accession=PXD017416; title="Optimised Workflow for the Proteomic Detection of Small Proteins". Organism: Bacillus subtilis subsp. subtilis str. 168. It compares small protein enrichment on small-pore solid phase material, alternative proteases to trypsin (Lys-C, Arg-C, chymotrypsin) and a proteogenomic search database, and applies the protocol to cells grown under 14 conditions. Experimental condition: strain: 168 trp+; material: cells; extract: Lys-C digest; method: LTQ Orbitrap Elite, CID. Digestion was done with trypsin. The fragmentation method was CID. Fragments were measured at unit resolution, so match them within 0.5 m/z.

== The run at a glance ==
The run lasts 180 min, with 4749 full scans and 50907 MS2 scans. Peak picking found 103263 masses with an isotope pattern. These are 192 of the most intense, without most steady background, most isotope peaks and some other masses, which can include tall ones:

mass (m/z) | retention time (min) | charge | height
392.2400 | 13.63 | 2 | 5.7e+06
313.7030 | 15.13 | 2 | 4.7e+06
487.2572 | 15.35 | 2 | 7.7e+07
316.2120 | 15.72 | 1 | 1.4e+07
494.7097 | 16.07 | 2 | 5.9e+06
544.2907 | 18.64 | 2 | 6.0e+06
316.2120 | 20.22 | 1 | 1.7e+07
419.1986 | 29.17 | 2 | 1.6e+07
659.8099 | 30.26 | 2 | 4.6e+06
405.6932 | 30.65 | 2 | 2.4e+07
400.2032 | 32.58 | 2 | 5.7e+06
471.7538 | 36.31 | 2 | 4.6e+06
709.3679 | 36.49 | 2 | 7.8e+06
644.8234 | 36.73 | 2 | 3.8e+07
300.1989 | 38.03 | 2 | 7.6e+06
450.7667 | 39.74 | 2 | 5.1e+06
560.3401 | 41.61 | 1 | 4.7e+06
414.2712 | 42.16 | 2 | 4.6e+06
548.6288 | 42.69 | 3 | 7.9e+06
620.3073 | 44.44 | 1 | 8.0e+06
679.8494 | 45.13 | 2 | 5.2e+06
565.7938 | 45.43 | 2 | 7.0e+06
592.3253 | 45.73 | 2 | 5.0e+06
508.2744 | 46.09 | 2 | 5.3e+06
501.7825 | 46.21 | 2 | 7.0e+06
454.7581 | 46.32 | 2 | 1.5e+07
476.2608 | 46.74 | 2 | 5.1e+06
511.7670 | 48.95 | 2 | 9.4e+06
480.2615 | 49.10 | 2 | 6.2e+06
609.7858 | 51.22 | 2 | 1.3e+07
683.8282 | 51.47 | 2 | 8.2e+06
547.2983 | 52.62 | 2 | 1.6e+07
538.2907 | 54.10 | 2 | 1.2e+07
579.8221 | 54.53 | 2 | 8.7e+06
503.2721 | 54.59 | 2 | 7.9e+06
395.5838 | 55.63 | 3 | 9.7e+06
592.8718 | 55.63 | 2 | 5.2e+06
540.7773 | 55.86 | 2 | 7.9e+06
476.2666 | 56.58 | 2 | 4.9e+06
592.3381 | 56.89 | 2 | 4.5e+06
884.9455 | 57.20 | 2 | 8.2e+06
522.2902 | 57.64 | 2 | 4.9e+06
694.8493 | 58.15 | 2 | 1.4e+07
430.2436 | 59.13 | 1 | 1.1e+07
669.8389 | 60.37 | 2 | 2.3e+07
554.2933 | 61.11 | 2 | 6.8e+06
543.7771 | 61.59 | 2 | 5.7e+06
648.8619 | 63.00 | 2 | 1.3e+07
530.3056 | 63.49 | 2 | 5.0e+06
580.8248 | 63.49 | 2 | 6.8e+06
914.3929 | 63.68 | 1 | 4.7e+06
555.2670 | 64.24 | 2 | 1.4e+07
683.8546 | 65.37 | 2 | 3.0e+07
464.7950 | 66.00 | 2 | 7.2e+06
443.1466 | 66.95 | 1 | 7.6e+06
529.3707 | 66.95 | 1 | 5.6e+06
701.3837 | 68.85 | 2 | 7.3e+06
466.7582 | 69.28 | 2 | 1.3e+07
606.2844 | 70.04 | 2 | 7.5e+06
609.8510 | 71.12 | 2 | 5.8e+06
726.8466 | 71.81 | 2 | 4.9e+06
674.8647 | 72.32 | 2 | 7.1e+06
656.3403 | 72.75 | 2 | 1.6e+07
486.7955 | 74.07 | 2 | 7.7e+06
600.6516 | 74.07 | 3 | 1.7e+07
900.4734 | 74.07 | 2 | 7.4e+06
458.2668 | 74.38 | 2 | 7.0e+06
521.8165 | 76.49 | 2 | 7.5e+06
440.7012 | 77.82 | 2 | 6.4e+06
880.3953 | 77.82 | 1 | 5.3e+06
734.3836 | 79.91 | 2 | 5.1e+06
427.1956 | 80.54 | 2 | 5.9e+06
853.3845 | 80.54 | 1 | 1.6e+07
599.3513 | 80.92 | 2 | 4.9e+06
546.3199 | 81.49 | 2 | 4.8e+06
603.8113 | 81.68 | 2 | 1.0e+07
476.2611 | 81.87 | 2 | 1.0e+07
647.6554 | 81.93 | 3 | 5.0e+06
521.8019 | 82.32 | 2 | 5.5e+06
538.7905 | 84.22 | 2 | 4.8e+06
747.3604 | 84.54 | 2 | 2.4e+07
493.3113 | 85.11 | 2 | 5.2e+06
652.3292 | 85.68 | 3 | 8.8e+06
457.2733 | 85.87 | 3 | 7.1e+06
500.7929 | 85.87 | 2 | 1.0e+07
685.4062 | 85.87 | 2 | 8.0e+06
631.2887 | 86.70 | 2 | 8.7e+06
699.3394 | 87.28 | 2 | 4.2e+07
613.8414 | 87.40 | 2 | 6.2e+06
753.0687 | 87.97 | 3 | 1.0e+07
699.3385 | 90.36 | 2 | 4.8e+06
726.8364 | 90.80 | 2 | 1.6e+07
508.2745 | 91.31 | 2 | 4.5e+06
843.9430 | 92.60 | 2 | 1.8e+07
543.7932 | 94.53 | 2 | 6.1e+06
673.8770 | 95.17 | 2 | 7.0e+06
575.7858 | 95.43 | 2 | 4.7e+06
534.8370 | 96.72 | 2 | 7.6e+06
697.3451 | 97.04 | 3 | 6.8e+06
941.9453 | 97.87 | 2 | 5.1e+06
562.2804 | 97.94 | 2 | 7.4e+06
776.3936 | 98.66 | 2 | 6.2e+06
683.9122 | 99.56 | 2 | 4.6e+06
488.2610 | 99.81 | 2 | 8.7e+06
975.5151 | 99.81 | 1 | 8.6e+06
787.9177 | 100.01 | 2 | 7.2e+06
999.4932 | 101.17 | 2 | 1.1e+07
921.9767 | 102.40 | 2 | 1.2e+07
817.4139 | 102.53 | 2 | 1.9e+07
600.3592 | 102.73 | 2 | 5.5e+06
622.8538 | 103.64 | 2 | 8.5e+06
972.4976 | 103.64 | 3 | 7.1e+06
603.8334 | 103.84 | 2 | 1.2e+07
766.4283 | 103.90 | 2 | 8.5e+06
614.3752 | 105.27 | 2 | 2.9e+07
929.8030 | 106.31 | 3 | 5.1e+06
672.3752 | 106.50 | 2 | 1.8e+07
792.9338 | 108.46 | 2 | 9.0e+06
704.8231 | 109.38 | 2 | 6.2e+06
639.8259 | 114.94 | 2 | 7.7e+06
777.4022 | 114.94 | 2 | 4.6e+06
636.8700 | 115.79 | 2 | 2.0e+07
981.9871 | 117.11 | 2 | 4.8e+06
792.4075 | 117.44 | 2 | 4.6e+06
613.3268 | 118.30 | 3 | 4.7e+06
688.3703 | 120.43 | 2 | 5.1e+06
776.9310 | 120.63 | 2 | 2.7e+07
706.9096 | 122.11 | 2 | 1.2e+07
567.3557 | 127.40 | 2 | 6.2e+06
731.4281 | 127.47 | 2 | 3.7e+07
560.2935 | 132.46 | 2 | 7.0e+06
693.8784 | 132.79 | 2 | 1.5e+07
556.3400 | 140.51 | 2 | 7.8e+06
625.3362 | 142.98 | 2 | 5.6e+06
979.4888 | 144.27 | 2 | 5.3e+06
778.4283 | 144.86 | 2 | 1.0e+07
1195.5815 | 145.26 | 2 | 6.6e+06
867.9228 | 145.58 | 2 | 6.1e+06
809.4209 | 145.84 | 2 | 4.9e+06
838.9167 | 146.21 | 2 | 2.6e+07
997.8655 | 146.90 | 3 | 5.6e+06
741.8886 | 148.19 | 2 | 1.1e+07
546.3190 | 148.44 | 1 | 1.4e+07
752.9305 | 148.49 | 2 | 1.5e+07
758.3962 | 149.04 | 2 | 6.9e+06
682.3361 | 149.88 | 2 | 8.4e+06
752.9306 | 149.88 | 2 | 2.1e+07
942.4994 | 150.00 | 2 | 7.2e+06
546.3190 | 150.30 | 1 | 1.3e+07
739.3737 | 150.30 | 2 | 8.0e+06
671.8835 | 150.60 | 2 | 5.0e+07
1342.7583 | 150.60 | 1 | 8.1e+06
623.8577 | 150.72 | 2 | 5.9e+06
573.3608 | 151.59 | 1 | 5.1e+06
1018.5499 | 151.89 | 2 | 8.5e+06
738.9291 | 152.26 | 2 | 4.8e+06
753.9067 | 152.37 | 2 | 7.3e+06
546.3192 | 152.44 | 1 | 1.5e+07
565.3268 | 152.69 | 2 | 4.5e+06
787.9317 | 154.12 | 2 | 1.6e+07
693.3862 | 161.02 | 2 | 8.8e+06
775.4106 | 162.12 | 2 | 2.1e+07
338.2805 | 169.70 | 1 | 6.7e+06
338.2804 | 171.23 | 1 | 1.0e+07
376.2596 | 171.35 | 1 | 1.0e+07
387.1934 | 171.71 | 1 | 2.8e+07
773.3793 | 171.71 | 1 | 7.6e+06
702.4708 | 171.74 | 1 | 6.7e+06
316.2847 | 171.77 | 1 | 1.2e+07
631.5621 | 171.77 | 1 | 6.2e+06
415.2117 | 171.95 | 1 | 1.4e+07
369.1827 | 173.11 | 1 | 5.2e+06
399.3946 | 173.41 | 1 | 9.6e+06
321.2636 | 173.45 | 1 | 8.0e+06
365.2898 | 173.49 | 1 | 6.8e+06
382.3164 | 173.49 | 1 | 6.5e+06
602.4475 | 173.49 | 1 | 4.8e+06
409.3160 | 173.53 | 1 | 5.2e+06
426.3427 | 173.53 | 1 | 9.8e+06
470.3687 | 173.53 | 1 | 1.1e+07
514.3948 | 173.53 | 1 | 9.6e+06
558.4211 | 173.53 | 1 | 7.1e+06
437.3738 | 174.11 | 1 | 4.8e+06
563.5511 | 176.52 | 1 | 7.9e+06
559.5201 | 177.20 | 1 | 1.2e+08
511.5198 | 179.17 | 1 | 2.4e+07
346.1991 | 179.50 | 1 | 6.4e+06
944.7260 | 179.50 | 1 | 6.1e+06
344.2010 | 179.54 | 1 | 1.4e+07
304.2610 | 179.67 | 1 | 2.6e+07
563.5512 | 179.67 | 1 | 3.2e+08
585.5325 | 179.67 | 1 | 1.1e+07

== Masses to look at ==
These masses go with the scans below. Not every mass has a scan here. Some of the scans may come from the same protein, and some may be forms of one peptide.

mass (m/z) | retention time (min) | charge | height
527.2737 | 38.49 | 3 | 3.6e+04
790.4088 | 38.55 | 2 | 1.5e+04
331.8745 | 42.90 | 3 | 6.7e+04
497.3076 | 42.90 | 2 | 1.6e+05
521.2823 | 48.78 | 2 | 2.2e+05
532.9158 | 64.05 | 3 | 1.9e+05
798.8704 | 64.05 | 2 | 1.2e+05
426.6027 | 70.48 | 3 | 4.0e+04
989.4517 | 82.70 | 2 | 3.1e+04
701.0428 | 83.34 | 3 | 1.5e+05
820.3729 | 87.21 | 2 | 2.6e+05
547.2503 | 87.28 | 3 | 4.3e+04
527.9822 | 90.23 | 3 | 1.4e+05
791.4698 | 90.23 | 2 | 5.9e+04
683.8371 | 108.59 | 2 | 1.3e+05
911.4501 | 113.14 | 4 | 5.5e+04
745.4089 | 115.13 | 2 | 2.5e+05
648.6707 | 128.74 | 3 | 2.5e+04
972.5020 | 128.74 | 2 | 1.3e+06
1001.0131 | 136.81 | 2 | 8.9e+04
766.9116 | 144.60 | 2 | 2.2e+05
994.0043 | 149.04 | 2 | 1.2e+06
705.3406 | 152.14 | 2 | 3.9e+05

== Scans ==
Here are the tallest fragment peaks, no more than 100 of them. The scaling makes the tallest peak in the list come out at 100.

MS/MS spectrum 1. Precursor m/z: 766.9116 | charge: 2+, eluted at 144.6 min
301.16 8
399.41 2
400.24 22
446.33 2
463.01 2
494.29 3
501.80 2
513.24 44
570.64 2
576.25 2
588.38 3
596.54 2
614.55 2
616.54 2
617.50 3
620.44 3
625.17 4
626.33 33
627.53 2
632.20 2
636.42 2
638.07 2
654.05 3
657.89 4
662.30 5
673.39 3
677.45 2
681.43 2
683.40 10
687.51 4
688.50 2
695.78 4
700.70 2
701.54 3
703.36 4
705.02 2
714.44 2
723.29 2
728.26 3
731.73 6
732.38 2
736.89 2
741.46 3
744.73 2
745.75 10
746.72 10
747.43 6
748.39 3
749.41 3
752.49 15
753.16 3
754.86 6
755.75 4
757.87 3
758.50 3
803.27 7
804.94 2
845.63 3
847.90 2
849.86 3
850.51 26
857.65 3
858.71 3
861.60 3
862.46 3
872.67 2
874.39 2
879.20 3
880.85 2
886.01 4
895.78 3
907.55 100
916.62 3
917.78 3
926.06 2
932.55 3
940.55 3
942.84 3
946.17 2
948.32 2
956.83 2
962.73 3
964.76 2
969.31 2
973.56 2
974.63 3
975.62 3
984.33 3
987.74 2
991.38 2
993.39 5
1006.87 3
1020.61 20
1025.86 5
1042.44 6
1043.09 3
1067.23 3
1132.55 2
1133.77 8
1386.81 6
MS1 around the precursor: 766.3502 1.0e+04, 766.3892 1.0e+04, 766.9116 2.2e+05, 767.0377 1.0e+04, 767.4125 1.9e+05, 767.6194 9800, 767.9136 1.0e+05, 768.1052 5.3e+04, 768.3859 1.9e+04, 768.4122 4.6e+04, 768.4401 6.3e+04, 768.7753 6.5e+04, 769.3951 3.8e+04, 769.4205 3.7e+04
Top candidate: unassigned

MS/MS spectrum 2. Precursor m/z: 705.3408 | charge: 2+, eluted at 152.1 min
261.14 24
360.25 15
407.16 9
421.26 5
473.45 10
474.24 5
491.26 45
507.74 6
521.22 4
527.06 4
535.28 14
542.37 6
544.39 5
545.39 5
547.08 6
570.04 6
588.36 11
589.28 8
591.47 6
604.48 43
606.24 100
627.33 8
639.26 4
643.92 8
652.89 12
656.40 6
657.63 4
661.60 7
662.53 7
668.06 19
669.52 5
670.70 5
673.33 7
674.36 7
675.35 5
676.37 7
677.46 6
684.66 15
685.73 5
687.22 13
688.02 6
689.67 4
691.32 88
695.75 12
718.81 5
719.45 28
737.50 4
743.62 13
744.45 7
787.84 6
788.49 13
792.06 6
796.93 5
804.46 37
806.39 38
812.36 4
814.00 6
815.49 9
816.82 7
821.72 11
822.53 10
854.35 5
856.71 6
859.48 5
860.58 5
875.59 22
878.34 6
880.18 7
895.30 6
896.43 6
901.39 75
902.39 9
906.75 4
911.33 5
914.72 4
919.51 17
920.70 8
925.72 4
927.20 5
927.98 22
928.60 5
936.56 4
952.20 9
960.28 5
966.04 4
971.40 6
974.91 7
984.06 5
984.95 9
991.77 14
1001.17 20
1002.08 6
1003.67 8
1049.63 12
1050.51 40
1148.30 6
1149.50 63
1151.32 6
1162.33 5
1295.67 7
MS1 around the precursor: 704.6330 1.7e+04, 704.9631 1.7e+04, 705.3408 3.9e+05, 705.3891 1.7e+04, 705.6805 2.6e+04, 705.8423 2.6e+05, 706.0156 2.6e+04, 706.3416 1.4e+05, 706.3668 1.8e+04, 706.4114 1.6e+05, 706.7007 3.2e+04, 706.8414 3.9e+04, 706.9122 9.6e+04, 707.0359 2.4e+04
Top candidate: [Carbamyl]-AYEQALSLMVNQ (80%)
From: PTS system oligo-beta-mannoside-specific EIIB component (gmuB, O05505), if the peptide is right
Assignments:
- y2 +NQ, 261.14
- y3 +V, 360.25
- y4 +M, 491.26
- y5 +L, 604.48
- y6 +S, 691.32
- y7 +L, 804.46
- y8 +A, 875.59
- y9 +Q, 1003.67
- y11 +YE, 1295.67
- b3 +[Carbamyl]-AYE, 407.16
- b4 +Q, 535.28
- b5 +A, 606.24
- b6 +L, 719.45
- b7 +S, 806.39
- b8 +L, 919.51
- b9 +M, 1050.51
- b10 +V, 1149.50
- y6-H2O, 673.33
- y6-NH3, 674.36
- b5-H2O, 588.36
- b8-H2O, 901.39
- b8-H2O iso1, 902.39
- b8 iso1, 920.70

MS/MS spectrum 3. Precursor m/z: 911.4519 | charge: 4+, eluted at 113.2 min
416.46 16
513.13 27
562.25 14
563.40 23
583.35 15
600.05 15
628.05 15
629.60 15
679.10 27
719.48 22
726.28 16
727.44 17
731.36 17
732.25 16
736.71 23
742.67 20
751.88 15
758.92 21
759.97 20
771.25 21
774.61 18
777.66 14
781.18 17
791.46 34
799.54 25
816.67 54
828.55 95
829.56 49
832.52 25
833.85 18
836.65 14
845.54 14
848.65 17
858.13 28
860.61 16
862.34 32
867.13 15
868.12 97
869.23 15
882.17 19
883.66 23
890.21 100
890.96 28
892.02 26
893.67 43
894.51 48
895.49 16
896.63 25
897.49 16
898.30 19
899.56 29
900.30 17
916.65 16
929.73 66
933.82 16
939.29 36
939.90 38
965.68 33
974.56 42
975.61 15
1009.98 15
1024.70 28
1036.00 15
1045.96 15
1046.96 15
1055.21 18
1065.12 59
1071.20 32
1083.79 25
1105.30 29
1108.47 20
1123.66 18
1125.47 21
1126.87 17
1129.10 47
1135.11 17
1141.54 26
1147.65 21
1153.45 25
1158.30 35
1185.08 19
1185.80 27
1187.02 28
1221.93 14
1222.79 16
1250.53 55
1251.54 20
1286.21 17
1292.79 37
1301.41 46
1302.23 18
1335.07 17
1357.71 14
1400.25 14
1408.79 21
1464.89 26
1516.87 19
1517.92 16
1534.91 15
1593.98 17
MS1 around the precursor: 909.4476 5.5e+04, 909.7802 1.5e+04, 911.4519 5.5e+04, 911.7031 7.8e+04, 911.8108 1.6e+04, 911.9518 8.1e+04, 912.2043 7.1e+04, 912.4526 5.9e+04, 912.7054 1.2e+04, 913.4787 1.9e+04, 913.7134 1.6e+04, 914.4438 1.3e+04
Top candidate: [Carbamyl]-AAQYVRQNPGEVC[Carbamidomethyl]PAKWEEGGETLTPSLDLVGK (70%)
From: Alkyl hydroperoxide reductase C (ahpC, P80239), if the peptide is right
Assignments:
- y4, 416.46
- y7 +SLD, 731.36
- y8 +P, 828.55
- y9 +T, 929.73
- b7, 860.61
- b8 +N, 974.56
- b11++ +PGE, 629.60
- b12++ +V, 679.10
- b13 +C[Carbamidomethyl], 1516.87
- b19++, 1129.10
- b21+++ +GG, 791.46
- b22++ +E, 1250.53
- b23++ +T, 1301.41
- b23+++, 868.12
- b24++ +L, 1357.71
- b25+++ +T, 939.29
- y10-H2O, 1024.70
- y8 iso1, 829.56
- b8 iso1, 975.61
- b13 iso1, 1517.92

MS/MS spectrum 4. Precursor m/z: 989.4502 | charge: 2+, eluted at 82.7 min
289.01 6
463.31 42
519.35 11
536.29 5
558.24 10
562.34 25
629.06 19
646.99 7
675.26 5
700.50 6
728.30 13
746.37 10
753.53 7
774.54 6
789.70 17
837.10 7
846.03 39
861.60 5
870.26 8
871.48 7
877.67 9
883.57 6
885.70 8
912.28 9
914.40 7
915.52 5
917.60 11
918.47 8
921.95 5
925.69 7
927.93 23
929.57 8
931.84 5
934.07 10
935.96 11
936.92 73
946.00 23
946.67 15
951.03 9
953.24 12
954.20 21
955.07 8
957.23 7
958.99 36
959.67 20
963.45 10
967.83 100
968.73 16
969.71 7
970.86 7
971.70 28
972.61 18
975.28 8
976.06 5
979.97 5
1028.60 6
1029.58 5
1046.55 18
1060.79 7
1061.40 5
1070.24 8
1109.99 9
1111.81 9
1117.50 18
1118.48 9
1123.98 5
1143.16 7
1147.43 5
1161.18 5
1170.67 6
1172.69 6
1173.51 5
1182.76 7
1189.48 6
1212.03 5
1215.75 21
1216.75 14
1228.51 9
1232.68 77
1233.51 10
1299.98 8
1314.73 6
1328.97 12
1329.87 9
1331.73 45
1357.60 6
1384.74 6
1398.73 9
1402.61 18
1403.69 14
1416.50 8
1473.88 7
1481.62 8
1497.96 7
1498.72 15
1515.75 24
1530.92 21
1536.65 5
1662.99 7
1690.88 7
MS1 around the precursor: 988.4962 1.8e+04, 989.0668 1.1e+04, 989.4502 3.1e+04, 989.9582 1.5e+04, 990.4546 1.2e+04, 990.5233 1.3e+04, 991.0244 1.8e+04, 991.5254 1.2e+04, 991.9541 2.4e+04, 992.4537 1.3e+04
Top candidate: TWC[Carbamidomethyl]GAAVDAEQNLVSNDK (99%)
From: Sensory transduction protein BceR (bceR, O34951)
Assignments:
- y4, 463.31
- y5 +V, 562.34
- y8 +QNL, 917.60
- y9 +E, 1046.55
- y10 +A, 1117.50
- y11 +D, 1232.68
- y12 +V, 1331.73
- y13 +A, 1402.61
- y14 +A, 1473.88
- y15 +G, 1530.92
- y16 +C[Carbamidomethyl], 1690.88
- y16++, 846.03
- b7, 746.37
- b10 +DAE, 1061.40
- b11 +Q, 1189.48
- b14 +NLV, 1515.75
- y9-H2O, 1028.60
- y12-NH3, 1314.73
- y13-H2O, 1384.74
- b5-H2O, 558.24
- b7-H2O, 728.30
- b9-H2O, 914.40
- b13-H2O, 1398.73
- b14-NH3, 1498.72
- b9-H2O iso1, 915.52
- y8 iso1, 918.47
- y10 iso1, 1118.48
- y11 iso1, 1233.51
- y13 iso1, 1403.69

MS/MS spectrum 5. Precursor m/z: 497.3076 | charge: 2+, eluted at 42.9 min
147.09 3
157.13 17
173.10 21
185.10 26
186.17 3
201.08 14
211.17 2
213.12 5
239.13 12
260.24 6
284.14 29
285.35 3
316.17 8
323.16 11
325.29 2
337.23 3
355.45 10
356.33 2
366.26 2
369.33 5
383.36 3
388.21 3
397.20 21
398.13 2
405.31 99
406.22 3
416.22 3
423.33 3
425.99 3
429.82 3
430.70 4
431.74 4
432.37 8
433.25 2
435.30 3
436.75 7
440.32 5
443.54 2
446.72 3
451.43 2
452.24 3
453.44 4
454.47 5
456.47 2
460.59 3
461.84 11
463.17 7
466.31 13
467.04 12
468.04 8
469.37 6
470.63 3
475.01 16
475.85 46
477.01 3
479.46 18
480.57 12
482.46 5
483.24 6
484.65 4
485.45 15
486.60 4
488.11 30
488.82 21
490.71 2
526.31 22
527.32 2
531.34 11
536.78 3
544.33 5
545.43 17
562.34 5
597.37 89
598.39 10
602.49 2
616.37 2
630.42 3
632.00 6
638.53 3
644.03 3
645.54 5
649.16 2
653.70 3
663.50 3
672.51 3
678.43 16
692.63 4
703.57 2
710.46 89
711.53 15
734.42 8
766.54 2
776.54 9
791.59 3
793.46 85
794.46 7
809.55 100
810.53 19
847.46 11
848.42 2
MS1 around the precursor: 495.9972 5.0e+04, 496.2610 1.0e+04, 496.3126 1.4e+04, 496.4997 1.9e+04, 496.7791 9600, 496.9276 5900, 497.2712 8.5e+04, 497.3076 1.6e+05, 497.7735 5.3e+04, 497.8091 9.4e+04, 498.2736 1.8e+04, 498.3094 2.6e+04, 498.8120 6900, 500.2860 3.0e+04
Top candidate: AIVLAEHLK (99%)
From: Guanylate kinase (gmk, O34328)
Assignments:
- y1 +K, 147.09
- y2 +L, 260.24
- y4 +EH, 526.31
- y5 +A, 597.37
- y6 +L, 710.46
- y7 +V, 809.55
- y7++, 405.31
- y8++ +I, 461.84
- b2 +AI, 185.10
- b3 +V, 284.14
- b7, 734.42
- b8 +L, 847.46
- a2, 157.13
- y3 or b4, 397.20
- y4 iso1, 527.32
- y5 iso1, 598.39
- y6 iso1, 711.53
- y7 iso1, 810.53
- b8 iso1, 848.42

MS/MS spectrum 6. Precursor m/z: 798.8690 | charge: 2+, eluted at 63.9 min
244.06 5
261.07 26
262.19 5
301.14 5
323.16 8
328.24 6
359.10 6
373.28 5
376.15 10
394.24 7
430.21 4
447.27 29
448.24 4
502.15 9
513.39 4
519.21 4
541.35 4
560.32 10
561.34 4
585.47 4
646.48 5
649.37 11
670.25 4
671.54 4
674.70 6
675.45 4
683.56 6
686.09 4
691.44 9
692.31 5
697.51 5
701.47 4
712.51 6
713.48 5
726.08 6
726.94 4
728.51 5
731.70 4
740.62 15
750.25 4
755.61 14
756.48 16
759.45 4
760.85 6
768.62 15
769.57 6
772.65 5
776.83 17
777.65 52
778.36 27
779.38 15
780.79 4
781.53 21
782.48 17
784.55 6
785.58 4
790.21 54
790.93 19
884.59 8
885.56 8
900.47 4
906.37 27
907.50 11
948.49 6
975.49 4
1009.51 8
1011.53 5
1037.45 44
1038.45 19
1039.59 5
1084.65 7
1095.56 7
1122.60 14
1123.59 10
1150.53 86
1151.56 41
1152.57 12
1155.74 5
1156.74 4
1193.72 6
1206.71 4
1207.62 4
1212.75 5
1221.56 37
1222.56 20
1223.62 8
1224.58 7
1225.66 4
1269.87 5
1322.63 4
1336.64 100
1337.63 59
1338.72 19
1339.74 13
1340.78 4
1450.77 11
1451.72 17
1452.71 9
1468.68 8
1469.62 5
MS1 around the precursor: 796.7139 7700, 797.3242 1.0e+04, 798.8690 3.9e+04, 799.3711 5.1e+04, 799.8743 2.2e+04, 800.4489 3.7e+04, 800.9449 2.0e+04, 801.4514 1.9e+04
Top candidate: TRDEFEQMIADNK (99%)
From: Guanylate kinase (gmk, O34328)
Assignments:
- y2 +NK, 261.07
- y3 +D, 376.15
- y4 +A, 447.27
- y5 +I, 560.32
- y6 +M, 691.44
- y8 +EQ, 948.49
- y9 +F, 1095.56
- b3 +TRD, 373.28
- b4 +E, 502.15
- b5 +F, 649.37
- b6 +E, 778.36
- b7 +Q, 906.37
- b8 +M, 1037.45
- b9 +I, 1150.53
- b10 +A, 1221.56
- b11 +D, 1336.64
- b12 +N, 1450.77
- y2-NH3, 244.06
- y3-NH3, 359.10
- y4-NH3, 430.21
- y11-NH3, 1322.63
- precursor-H2O++, 790.21
- y4 iso1, 448.24
- y5 iso1, 561.34
- y6 iso1, 692.31
- b6 iso1, 779.38
- b7 iso1, 907.50
- b8 iso1, 1038.45
- b9 iso1, 1151.56
- b10 iso1, 1222.56
- b11 iso1, 1337.63

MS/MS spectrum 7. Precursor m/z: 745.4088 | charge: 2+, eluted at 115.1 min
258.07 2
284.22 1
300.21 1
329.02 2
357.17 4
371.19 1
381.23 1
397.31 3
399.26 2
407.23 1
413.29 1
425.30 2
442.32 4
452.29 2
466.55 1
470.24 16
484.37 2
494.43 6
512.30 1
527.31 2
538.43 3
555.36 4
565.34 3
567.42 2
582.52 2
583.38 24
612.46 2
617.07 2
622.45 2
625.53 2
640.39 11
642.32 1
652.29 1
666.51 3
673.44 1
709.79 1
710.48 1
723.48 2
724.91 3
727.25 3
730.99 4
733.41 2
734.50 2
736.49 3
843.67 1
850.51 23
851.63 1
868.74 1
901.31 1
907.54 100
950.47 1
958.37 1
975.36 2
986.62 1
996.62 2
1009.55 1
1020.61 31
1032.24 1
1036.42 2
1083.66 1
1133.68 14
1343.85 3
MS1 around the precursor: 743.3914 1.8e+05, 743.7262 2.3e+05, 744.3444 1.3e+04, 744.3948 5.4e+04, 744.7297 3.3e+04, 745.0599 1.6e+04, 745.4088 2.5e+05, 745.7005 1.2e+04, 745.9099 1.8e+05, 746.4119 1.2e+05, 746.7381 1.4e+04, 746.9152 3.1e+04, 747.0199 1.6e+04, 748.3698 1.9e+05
Top candidate: ADAVLIGPQMSFLK (99%)
From: PTS system oligo-beta-mannoside-specific EIIB component (gmuB, O05505)
Assignments:
- y4, 494.43
- y7 +PQM, 850.51
- y8 +G, 907.54
- y9 +I, 1020.61
- y10 +L, 1133.68
- b4, 357.17
- b5 +L, 470.24
- b6 +I, 583.38
- b7 +G, 640.39
- b13, 1343.85
- b5-H2O, 452.29
- b6-H2O, 565.34
- a5, 442.32
- a6, 555.36
- y7 iso1, 851.63

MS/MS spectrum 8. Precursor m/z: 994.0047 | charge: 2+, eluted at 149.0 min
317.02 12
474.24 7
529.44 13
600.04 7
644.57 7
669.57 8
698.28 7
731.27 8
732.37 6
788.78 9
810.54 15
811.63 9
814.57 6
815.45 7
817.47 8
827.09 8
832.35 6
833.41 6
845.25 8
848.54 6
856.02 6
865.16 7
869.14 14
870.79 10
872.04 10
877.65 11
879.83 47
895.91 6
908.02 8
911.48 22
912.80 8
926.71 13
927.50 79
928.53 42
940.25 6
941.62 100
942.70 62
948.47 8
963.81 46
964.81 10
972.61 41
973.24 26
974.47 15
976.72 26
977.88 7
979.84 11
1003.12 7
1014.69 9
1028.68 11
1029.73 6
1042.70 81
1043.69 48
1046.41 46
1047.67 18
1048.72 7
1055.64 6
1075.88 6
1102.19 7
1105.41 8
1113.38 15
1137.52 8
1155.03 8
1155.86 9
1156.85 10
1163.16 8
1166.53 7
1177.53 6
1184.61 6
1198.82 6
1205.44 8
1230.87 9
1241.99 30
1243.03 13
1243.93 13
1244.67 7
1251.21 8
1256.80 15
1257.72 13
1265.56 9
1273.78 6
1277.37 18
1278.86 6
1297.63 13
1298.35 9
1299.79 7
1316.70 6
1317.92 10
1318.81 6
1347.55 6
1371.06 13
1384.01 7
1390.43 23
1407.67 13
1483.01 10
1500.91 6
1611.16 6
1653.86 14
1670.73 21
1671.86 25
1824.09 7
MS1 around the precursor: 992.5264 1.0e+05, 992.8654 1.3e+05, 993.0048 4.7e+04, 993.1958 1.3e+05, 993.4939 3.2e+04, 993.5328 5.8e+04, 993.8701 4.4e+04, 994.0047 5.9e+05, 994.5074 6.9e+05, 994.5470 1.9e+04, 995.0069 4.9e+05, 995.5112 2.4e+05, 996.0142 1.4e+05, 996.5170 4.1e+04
Top candidate: [Carbamyl]-WEEGGETLTPSLDLVGKI (80%)
From: Alkyl hydroperoxide reductase C (ahpC, P80239), if the peptide is right
Assignments:
- y5, 529.44
- y6 +D, 644.57
- y9 +PSL, 941.62
- y10 +T, 1042.70
- y11 +L, 1155.86
- y12 +T, 1256.80
- y17++, 879.83
- b6, 731.27
- b7 +T, 832.35
- b9 +LT, 1046.41
- b15, 1670.73
- b8-H2O, 927.50
- b8-H2O iso1, 928.53
- y9 iso1, 942.70
- y10 iso1, 1043.69
- y12 iso1, 1257.72
- b15 iso1, 1671.86

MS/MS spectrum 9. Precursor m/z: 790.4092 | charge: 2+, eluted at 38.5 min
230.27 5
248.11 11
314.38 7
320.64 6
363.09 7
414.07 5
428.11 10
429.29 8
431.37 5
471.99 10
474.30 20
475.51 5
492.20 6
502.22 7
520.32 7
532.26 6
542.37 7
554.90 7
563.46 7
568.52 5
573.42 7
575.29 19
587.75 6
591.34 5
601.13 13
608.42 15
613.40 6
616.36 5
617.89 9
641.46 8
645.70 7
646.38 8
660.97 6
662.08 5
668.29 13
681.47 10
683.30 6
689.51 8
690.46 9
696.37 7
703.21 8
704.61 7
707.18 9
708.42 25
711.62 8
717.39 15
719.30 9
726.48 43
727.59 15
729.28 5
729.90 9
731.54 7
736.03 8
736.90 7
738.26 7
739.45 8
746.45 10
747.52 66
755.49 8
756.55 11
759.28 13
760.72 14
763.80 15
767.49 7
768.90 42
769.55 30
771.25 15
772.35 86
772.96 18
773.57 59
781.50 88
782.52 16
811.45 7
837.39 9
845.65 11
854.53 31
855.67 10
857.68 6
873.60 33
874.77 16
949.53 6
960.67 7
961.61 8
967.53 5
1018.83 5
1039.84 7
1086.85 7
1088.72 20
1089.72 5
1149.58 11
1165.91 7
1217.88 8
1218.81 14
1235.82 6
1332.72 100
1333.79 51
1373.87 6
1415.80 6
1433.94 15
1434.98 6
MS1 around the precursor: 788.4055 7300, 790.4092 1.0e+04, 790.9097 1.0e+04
Top candidate: GTVRQAIFSQEDTK (99%)
From: Guanylate kinase (gmk, O34328)
Assignments:
- y4, 492.20
- y7 +FSQ, 854.53
- y8 +I, 967.53
- y12++, 711.62
- b5, 542.37
- b6 +A, 613.40
- b7 +I, 726.48
- b8 +F, 873.60
- b9 +S, 960.67
- b10 +Q, 1088.72
- b11 +E, 1217.88
- b12 +D, 1332.72
- b13 +T, 1433.94
- y4-H2O, 474.30
- y6-H2O, 689.51
- y6-NH3, 690.46
- y7-NH3, 837.39
- y8-H2O, 949.53
- y10-NH3, 1149.58
- b13-H2O, 1415.80
- a8, 845.65
- precursor-H2O++, 781.50
- b7 iso1, 727.59
- y7 iso1, 855.67
- b8 iso1, 874.77
- b10 iso1, 1089.72
- b12 iso1, 1333.79
- b13 iso1, 1434.98

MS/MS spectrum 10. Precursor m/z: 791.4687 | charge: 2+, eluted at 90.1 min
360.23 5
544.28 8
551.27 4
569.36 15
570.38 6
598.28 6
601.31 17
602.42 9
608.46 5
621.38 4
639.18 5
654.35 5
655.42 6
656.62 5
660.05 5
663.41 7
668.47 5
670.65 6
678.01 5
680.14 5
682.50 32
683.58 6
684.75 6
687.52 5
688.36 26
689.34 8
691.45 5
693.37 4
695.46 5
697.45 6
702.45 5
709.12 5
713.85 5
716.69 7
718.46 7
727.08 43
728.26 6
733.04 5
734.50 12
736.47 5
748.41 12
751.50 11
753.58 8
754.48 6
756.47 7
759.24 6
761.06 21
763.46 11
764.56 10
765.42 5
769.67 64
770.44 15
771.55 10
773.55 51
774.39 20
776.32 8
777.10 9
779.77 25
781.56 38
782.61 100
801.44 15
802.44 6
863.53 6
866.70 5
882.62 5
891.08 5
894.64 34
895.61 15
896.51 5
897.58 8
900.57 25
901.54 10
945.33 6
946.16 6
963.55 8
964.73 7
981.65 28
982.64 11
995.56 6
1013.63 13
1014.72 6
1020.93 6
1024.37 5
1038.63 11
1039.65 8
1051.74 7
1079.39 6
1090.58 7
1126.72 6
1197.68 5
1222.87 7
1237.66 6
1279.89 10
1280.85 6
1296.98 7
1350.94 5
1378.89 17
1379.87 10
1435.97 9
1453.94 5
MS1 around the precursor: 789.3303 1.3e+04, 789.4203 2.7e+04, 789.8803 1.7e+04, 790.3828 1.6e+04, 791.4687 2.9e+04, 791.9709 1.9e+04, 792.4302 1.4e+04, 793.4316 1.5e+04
Top candidate: ERGLLIVLSGPSGVGK (99%)
From: Guanylate kinase (gmk, O34328)
Assignments:
- y4, 360.23
- y6 +PS, 544.28
- y7 +G, 601.31
- y8 +S, 688.36
- y9 +L, 801.44
- y10 +V, 900.57
- y11 +I, 1013.63
- y12 +L, 1126.72
- y15++ +RGL, 727.08
- b5, 569.36
- b6 +I, 682.50
- b7 +V, 781.56
- b8 +L, 894.64
- b9 +S, 981.65
- b10 +G, 1038.63
- b14, 1378.89
- y10-H2O, 882.62
- y11-H2O, 995.56
- b5-H2O, 551.27
- b7-H2O, 763.46
- b9-H2O, 963.55
- a7, 753.58
- b13 or y14-NH3, 1279.89
- b15 or y15-NH3, 1435.97
- precursor-H2O++, 782.61
- b5 iso1, 570.38
- y7 iso1, 602.42
- b6 iso1, 683.58
- y8 iso1, 689.34
- y9 iso1, 802.44
- b8 iso1, 895.61
- y10 iso1, 901.54
- b9 iso1, 982.64
- y11 iso1, 1014.72
- b10 iso1, 1039.65
- b14 iso1, 1379.87

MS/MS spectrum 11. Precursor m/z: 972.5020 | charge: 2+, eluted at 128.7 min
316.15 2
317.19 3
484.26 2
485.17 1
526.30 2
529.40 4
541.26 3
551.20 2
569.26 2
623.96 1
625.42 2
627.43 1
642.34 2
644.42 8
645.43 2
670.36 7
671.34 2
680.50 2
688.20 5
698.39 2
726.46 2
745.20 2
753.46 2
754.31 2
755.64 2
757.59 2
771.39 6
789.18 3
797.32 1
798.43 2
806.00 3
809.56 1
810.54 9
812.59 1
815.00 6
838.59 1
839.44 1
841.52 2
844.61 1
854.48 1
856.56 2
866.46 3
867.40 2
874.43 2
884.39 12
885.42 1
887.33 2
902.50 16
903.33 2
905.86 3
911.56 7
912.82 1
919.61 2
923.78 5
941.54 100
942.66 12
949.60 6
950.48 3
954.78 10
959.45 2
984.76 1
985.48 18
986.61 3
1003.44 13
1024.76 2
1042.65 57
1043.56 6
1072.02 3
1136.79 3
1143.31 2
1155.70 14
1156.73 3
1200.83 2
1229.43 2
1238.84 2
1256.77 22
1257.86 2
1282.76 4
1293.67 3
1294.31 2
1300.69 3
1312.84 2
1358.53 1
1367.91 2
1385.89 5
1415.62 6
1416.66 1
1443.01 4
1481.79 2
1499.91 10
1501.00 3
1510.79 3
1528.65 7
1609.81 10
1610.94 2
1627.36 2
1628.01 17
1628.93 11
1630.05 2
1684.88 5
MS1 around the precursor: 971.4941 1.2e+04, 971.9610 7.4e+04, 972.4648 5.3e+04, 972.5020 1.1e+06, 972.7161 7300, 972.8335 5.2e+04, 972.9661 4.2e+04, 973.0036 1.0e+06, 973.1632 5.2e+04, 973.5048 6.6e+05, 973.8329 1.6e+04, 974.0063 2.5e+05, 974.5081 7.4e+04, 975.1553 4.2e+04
Top candidate: WEEGGETLTPSLDLVGKI (99%)
From: Alkyl hydroperoxide reductase C (ahpC, P80239)
Assignments:
- y3 +GKI, 317.19
- y5 +LV, 529.40
- y6 +D, 644.42
- y7 +L, 757.59
- y9 +PS, 941.54
- y10 +T, 1042.65
- y11 +L, 1155.70
- y12 +T, 1256.77
- y13 +E, 1385.89
- y15 +GG, 1499.91
- y16 +E, 1628.93
- y16++, 815.00
- b2 +WE, 316.15
- b6, 688.20
- b8 +TL, 902.50
- b9 +T, 1003.44
- b12 +PSL, 1300.69
- b13 +D, 1415.62
- b14 +L, 1528.65
- b16 +VG, 1684.88
- y12-H2O, 1238.84
- b4-H2O, 484.26
- b5-H2O, 541.26
- b6-H2O, 670.36
- b7-H2O, 771.39
- b8-H2O, 884.39
- b9-H2O, 985.48
- b12-H2O, 1282.76
- b14-H2O, 1510.79
- b15-H2O, 1609.81
- a8, 874.43
- y6 iso1, 645.43
- b6-H2O iso1, 671.34
- b8-H2O iso1, 885.42
- b8 iso1, 903.33
- y9 iso1, 942.66
- b9-H2O iso1, 986.61
- y10 iso1, 1043.56
- y11 iso1, 1156.73
- y12 iso1, 1257.86
- b13 iso1, 1416.66
- y15 iso1, 1501.00
- y16 iso1, 1630.05

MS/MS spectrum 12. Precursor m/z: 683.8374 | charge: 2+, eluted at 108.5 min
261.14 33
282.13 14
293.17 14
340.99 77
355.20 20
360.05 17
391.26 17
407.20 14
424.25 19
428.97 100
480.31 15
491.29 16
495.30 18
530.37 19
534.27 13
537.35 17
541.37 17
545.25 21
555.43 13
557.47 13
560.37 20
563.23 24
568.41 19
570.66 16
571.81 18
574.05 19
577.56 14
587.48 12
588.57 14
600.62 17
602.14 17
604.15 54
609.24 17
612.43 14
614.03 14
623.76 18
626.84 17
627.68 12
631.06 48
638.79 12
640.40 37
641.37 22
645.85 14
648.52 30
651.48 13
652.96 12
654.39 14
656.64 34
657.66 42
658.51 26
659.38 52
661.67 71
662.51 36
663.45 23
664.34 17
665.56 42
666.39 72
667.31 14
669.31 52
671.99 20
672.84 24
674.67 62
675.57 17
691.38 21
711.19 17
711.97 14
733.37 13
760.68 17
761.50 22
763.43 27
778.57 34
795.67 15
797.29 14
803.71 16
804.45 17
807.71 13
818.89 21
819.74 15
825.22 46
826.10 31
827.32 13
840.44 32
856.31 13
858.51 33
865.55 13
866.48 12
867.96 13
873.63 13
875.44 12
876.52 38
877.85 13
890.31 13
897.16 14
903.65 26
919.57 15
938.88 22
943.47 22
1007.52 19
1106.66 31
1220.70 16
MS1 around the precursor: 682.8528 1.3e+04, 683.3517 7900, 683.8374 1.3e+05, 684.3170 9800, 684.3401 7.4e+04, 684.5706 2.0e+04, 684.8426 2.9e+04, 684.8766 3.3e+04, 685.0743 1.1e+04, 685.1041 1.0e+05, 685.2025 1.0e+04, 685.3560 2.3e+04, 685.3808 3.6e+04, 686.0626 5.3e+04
Top candidate: AYEQALSLMVNQ (99%)
From: PTS system oligo-beta-mannoside-specific EIIB component (gmuB, O05505)
Assignments:
- y2 +NQ, 261.14
- y4 +MV, 491.29
- y6 +SL, 691.38
- y7 +L, 804.45
- y8 +A, 875.44
- b5, 563.23
- b7 +LS, 763.43
- b8 +L, 876.52
- b9 +M, 1007.52
- b10 +V, 1106.66
- b11 +N, 1220.70
- b5-H2O, 545.25
- b6-NH3, 659.38
- b8-H2O or y8-NH3, 858.51
- precursor-H2O++, 674.67

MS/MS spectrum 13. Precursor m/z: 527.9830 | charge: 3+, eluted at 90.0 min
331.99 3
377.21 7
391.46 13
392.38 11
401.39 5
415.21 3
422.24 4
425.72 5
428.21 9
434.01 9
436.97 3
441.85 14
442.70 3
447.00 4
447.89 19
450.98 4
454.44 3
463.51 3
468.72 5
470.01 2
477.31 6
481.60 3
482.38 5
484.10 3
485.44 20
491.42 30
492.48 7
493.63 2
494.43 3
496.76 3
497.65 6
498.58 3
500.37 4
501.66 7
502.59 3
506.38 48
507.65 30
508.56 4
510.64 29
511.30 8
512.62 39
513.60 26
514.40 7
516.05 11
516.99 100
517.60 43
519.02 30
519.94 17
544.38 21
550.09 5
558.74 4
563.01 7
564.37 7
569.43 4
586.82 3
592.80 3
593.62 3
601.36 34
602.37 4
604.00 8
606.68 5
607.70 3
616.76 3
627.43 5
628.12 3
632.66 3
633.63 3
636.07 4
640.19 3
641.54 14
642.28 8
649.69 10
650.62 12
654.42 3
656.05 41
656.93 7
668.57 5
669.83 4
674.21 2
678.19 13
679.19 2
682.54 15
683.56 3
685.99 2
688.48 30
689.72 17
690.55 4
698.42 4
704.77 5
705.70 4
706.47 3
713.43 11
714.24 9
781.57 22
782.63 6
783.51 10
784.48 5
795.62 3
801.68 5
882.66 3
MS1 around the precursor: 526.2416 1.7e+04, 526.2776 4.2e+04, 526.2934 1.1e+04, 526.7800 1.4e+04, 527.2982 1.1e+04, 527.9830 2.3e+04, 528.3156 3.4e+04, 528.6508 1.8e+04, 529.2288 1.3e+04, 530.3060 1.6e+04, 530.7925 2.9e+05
The same neutral mass as scan 10, in a different charge state and at about the same time. Shared peaks include that scan's b5, b6, b7, y6, y7 and y8.
Top candidate: ERGLLIVLSGPSGVGK (99%)
From: Guanylate kinase (gmk, O34328)
Assignments:
- y6, 544.38
- y7 +G, 601.36
- y8 +S, 688.48
- y11++ +IVL, 507.65
- b5, 569.43
- b6 +I, 682.54
- b7 +V, 781.57
- b7++, 391.46
- b8++ +L, 447.89
- b9++ +S, 491.42
- y9-H2O, 783.51
- y10-H2O++, 441.85
- y7 iso1, 602.37
- b6 iso1, 683.56
- b7 iso1, 782.63

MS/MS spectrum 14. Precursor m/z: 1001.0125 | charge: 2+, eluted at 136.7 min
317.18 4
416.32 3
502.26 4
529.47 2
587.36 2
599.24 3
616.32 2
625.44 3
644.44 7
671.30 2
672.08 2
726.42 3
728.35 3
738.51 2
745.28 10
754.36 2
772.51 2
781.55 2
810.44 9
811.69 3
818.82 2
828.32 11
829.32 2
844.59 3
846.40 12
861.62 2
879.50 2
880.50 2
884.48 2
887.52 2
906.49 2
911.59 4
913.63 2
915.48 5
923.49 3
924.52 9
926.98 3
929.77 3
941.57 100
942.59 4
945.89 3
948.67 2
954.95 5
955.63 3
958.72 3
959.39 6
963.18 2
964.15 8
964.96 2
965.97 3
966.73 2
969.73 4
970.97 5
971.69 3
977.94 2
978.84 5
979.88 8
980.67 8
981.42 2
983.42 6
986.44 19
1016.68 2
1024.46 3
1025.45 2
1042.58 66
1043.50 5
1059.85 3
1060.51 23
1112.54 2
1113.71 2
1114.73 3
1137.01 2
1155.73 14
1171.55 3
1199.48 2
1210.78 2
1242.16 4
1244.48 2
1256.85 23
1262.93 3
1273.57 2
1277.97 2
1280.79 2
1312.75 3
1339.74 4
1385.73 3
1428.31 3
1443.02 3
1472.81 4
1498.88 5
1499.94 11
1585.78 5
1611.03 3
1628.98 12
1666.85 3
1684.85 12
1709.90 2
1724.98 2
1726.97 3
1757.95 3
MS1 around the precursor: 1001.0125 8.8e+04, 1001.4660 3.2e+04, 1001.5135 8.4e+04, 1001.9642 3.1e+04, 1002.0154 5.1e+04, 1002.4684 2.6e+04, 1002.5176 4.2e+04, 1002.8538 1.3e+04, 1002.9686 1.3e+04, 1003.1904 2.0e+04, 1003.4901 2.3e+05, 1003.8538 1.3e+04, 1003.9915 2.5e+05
Compared with scan 11, the neutral mass is about 57.02 Da heavier. Shared peaks include that scan's y6, y9, y10, y11, y12, y13, y15 and y16. Moved by the same mass: scan 11's b6 to 745.28, b8 to 959.39, b9 to 1060.51, b13 to 1472.81, b14 to 1585.78.
Top candidate: [Carbamidomethyl]-WEEGGETLTPSLDLVGKI (85%)
From: Alkyl hydroperoxide reductase C (ahpC, P80239)
Assignments:
- y3 +GKI, 317.18
- y4 +V, 416.32
- y5 +L, 529.47
- y6 +D, 644.44
- y8 +SL, 844.59
- y9 +P, 941.57
- y10 +T, 1042.58
- y11 +L, 1155.73
- y12 +T, 1256.85
- y13 +E, 1385.73
- y15 +GG, 1499.94
- y16 +E, 1628.98
- y17 +E, 1757.95
- y17++, 879.50
- b3 +[Carbamidomethyl]-WEE, 502.26
- b5 +GG, 616.32
- b6 +E, 745.28
- b7 +T, 846.40
- b8 +L, 959.39
- b9 +T, 1060.51
- b11 +PS, 1244.48
- b13 +LD, 1472.81
- b14 +L, 1585.78
- b15 +V, 1684.85
- y9-NH3, 924.52
- b7-H2O, 828.32
- b12-H2O, 1339.74
- b15-H2O, 1666.85
- y9 iso1, 942.59
- y10 iso1, 1043.50

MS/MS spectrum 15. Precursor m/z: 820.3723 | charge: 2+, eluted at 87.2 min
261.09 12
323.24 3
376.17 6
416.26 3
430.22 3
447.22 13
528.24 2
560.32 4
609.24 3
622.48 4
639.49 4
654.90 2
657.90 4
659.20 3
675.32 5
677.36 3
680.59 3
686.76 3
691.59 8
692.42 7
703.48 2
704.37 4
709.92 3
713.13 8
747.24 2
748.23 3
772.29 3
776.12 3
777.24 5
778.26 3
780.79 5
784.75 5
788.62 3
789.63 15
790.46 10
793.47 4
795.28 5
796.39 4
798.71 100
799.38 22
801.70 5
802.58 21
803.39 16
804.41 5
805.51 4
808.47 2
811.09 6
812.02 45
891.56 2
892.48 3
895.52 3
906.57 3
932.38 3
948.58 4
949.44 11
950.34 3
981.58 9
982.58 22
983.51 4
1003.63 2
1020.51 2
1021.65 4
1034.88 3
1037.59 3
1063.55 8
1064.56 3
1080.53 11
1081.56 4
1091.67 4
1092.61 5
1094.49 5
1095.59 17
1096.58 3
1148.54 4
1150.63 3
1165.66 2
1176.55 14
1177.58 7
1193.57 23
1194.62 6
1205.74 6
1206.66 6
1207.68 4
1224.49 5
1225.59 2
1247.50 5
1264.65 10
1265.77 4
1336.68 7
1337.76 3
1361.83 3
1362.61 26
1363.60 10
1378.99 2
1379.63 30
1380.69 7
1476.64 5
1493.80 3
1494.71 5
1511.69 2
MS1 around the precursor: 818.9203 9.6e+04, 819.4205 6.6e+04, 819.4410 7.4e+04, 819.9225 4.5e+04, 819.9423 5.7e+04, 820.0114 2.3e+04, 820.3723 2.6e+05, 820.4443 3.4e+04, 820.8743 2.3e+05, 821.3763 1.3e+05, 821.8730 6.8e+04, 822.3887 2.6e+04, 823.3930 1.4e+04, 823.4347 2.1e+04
Compared with scan 6, this peptide measures about 43.01 Da heavier. The peaks in common include scan 6's y2, y3, y4, y5, y8 and y9. Shifted by that mass: that scan's b3 to 416.26, b7 to 949.44, b8 to 1080.53, b9 to 1193.57, b10 to 1264.65.
Top candidate: [Carbamyl]-TRDEFEQMIADNK (90%)
From: Guanylate kinase (gmk, O34328)
Assignments:
- y2 +NK, 261.09
- y3 +D, 376.17
- y4 +A, 447.22
- y5 +I, 560.32
- y8 +EQM, 948.58
- y9 +F, 1095.59
- b3 +[Carbamyl]-TRD, 416.26
- b7, 949.44
- b8 +M, 1080.53
- b9 +I, 1193.57
- b10 +A, 1264.65
- b11 +D, 1379.63
- b12 +N, 1493.80
- y4-NH3, 430.22
- y10-H2O, 1206.66
- b4-NH3, 528.24
- b5-NH3, 675.32
- b7-NH3, 932.38
- b8-NH3, 1063.55
- b9-NH3, 1176.55
- b10-NH3, 1247.50
- b11-NH3, 1362.61
- b12-NH3, 1476.64
- b7 iso1, 950.34
- b8-NH3 iso1, 1064.56
- b8 iso1, 1081.56
- y9 iso1, 1096.58
- b9-NH3 iso1, 1177.58
- b9 iso1, 1194.62
- y10-H2O iso1, 1207.68
- b10 iso1, 1265.77
- b11-NH3 iso1, 1363.60
- b11 iso1, 1380.69

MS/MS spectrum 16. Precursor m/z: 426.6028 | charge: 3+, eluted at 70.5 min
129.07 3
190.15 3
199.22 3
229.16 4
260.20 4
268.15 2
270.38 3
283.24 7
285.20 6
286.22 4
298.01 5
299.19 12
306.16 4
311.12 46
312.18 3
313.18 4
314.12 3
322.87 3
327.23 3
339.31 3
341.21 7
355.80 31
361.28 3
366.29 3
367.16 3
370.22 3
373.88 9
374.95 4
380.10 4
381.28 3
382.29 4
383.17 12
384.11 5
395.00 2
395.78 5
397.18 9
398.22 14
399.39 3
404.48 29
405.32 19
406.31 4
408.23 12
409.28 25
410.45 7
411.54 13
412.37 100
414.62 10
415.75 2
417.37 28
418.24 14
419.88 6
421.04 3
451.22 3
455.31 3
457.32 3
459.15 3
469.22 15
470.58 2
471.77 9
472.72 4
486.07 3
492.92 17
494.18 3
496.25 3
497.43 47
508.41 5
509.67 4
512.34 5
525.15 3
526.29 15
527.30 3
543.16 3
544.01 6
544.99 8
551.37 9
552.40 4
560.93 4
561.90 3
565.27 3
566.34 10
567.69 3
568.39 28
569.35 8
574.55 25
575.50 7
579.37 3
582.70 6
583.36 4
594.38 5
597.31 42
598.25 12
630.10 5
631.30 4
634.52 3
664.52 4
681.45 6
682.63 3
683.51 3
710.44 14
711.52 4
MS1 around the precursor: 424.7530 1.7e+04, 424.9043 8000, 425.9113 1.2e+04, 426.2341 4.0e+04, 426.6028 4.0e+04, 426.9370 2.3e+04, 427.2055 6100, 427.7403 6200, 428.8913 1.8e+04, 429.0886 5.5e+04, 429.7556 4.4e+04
Relative to scan 5, this peptide measures about 284.19 Da heavier. The peaks in common include scan 5's y2, y4, y5 and y6. Moved by the same mass: that scan's b2 to 469.22 (b4 here), b3 to 568.39 (b5 here).
Top candidate: [Carbamyl]-IKAIVLAEHLK (65%); else IK[Carbamyl]AIVLAEHLK (20%)
From: Guanylate kinase (gmk, O34328)
Assignments (best match):
- y2 +LK, 260.20
- y3 +H, 397.18
- y4 +E, 526.29
- y5 +A, 597.31
- y5++, 299.19
- y6 +L, 710.44
- y6++, 355.80
- y9++ +AIV, 497.43
- b2 +[Carbamyl]-IK, 285.20
- b4 +AI, 469.22
- b5 +V, 568.39
- b6 +L, 681.45
- b10++, 566.34
- b5-NH3, 551.37
- y4 iso1, 527.30
- b5-NH3 iso1, 552.40
- b5 iso1, 569.35
- y5 iso1, 598.25
- b6 iso1, 682.63
- y6 iso1, 711.52

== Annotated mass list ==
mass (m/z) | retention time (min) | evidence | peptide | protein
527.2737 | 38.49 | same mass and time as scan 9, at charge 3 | GTVRQAIFSQEDTK | gmk
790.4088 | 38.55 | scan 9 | GTVRQAIFSQEDTK | gmk
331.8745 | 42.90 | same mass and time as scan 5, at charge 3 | AIVLAEHLK | gmk
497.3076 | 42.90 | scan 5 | AIVLAEHLK | gmk
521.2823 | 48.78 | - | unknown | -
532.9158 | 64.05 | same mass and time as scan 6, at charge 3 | TRDEFEQMIADNK | gmk
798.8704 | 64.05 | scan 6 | TRDEFEQMIADNK | gmk
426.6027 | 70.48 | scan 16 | [Carbamyl]-IKAIVLAEHLK (site uncertain) | gmk
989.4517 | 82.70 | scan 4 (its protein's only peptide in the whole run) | TWC[Carbamidomethyl]GAAVDAEQNLVSNDK | bceR (rests on one peptide)
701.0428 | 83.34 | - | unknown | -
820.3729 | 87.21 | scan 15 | [Carbamyl]-TRDEFEQMIADNK | gmk
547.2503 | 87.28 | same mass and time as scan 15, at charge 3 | [Carbamyl]-TRDEFEQMIADNK | gmk
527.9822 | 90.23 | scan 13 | ERGLLIVLSGPSGVGK | gmk
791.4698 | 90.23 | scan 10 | ERGLLIVLSGPSGVGK | gmk
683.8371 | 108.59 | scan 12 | AYEQALSLMVNQ | gmuB
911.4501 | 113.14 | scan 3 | [Carbamyl]-AAQYVRQNPGEVC[Carbamidomethyl]PAKWEEGGETLTPSLDLVGK (uncertain) | ahpC, if the peptide is right
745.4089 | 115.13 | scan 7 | ADAVLIGPQMSFLK | gmuB
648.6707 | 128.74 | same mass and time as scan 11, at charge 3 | WEEGGETLTPSLDLVGKI | ahpC
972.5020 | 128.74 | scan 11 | WEEGGETLTPSLDLVGKI | ahpC
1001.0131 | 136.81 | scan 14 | [Carbamidomethyl]-WEEGGETLTPSLDLVGKI | ahpC
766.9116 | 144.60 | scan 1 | unknown | -
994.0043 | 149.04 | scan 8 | [Carbamyl]-WEEGGETLTPSLDLVGKI (uncertain) | ahpC, if the peptide is right
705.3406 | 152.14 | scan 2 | [Carbamyl]-AYEQALSLMVNQ (uncertain) | gmuB, if the peptide is right

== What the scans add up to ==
- Scans 5, 6, 9, 10, 13, 15 and 16: 5 peptides of Guanylate kinase (gmk, O34328). These scans cover residues 3-32, 58-70 and 179-189 of its 204 residues.
- Scans 7 and 12: 2 peptides of PTS system oligo-beta-mannoside-specific EIIB component (gmuB, O05505). These scans cover residues 49-62 and 92-103 of its 103 residues. Scan 2 may belong here too.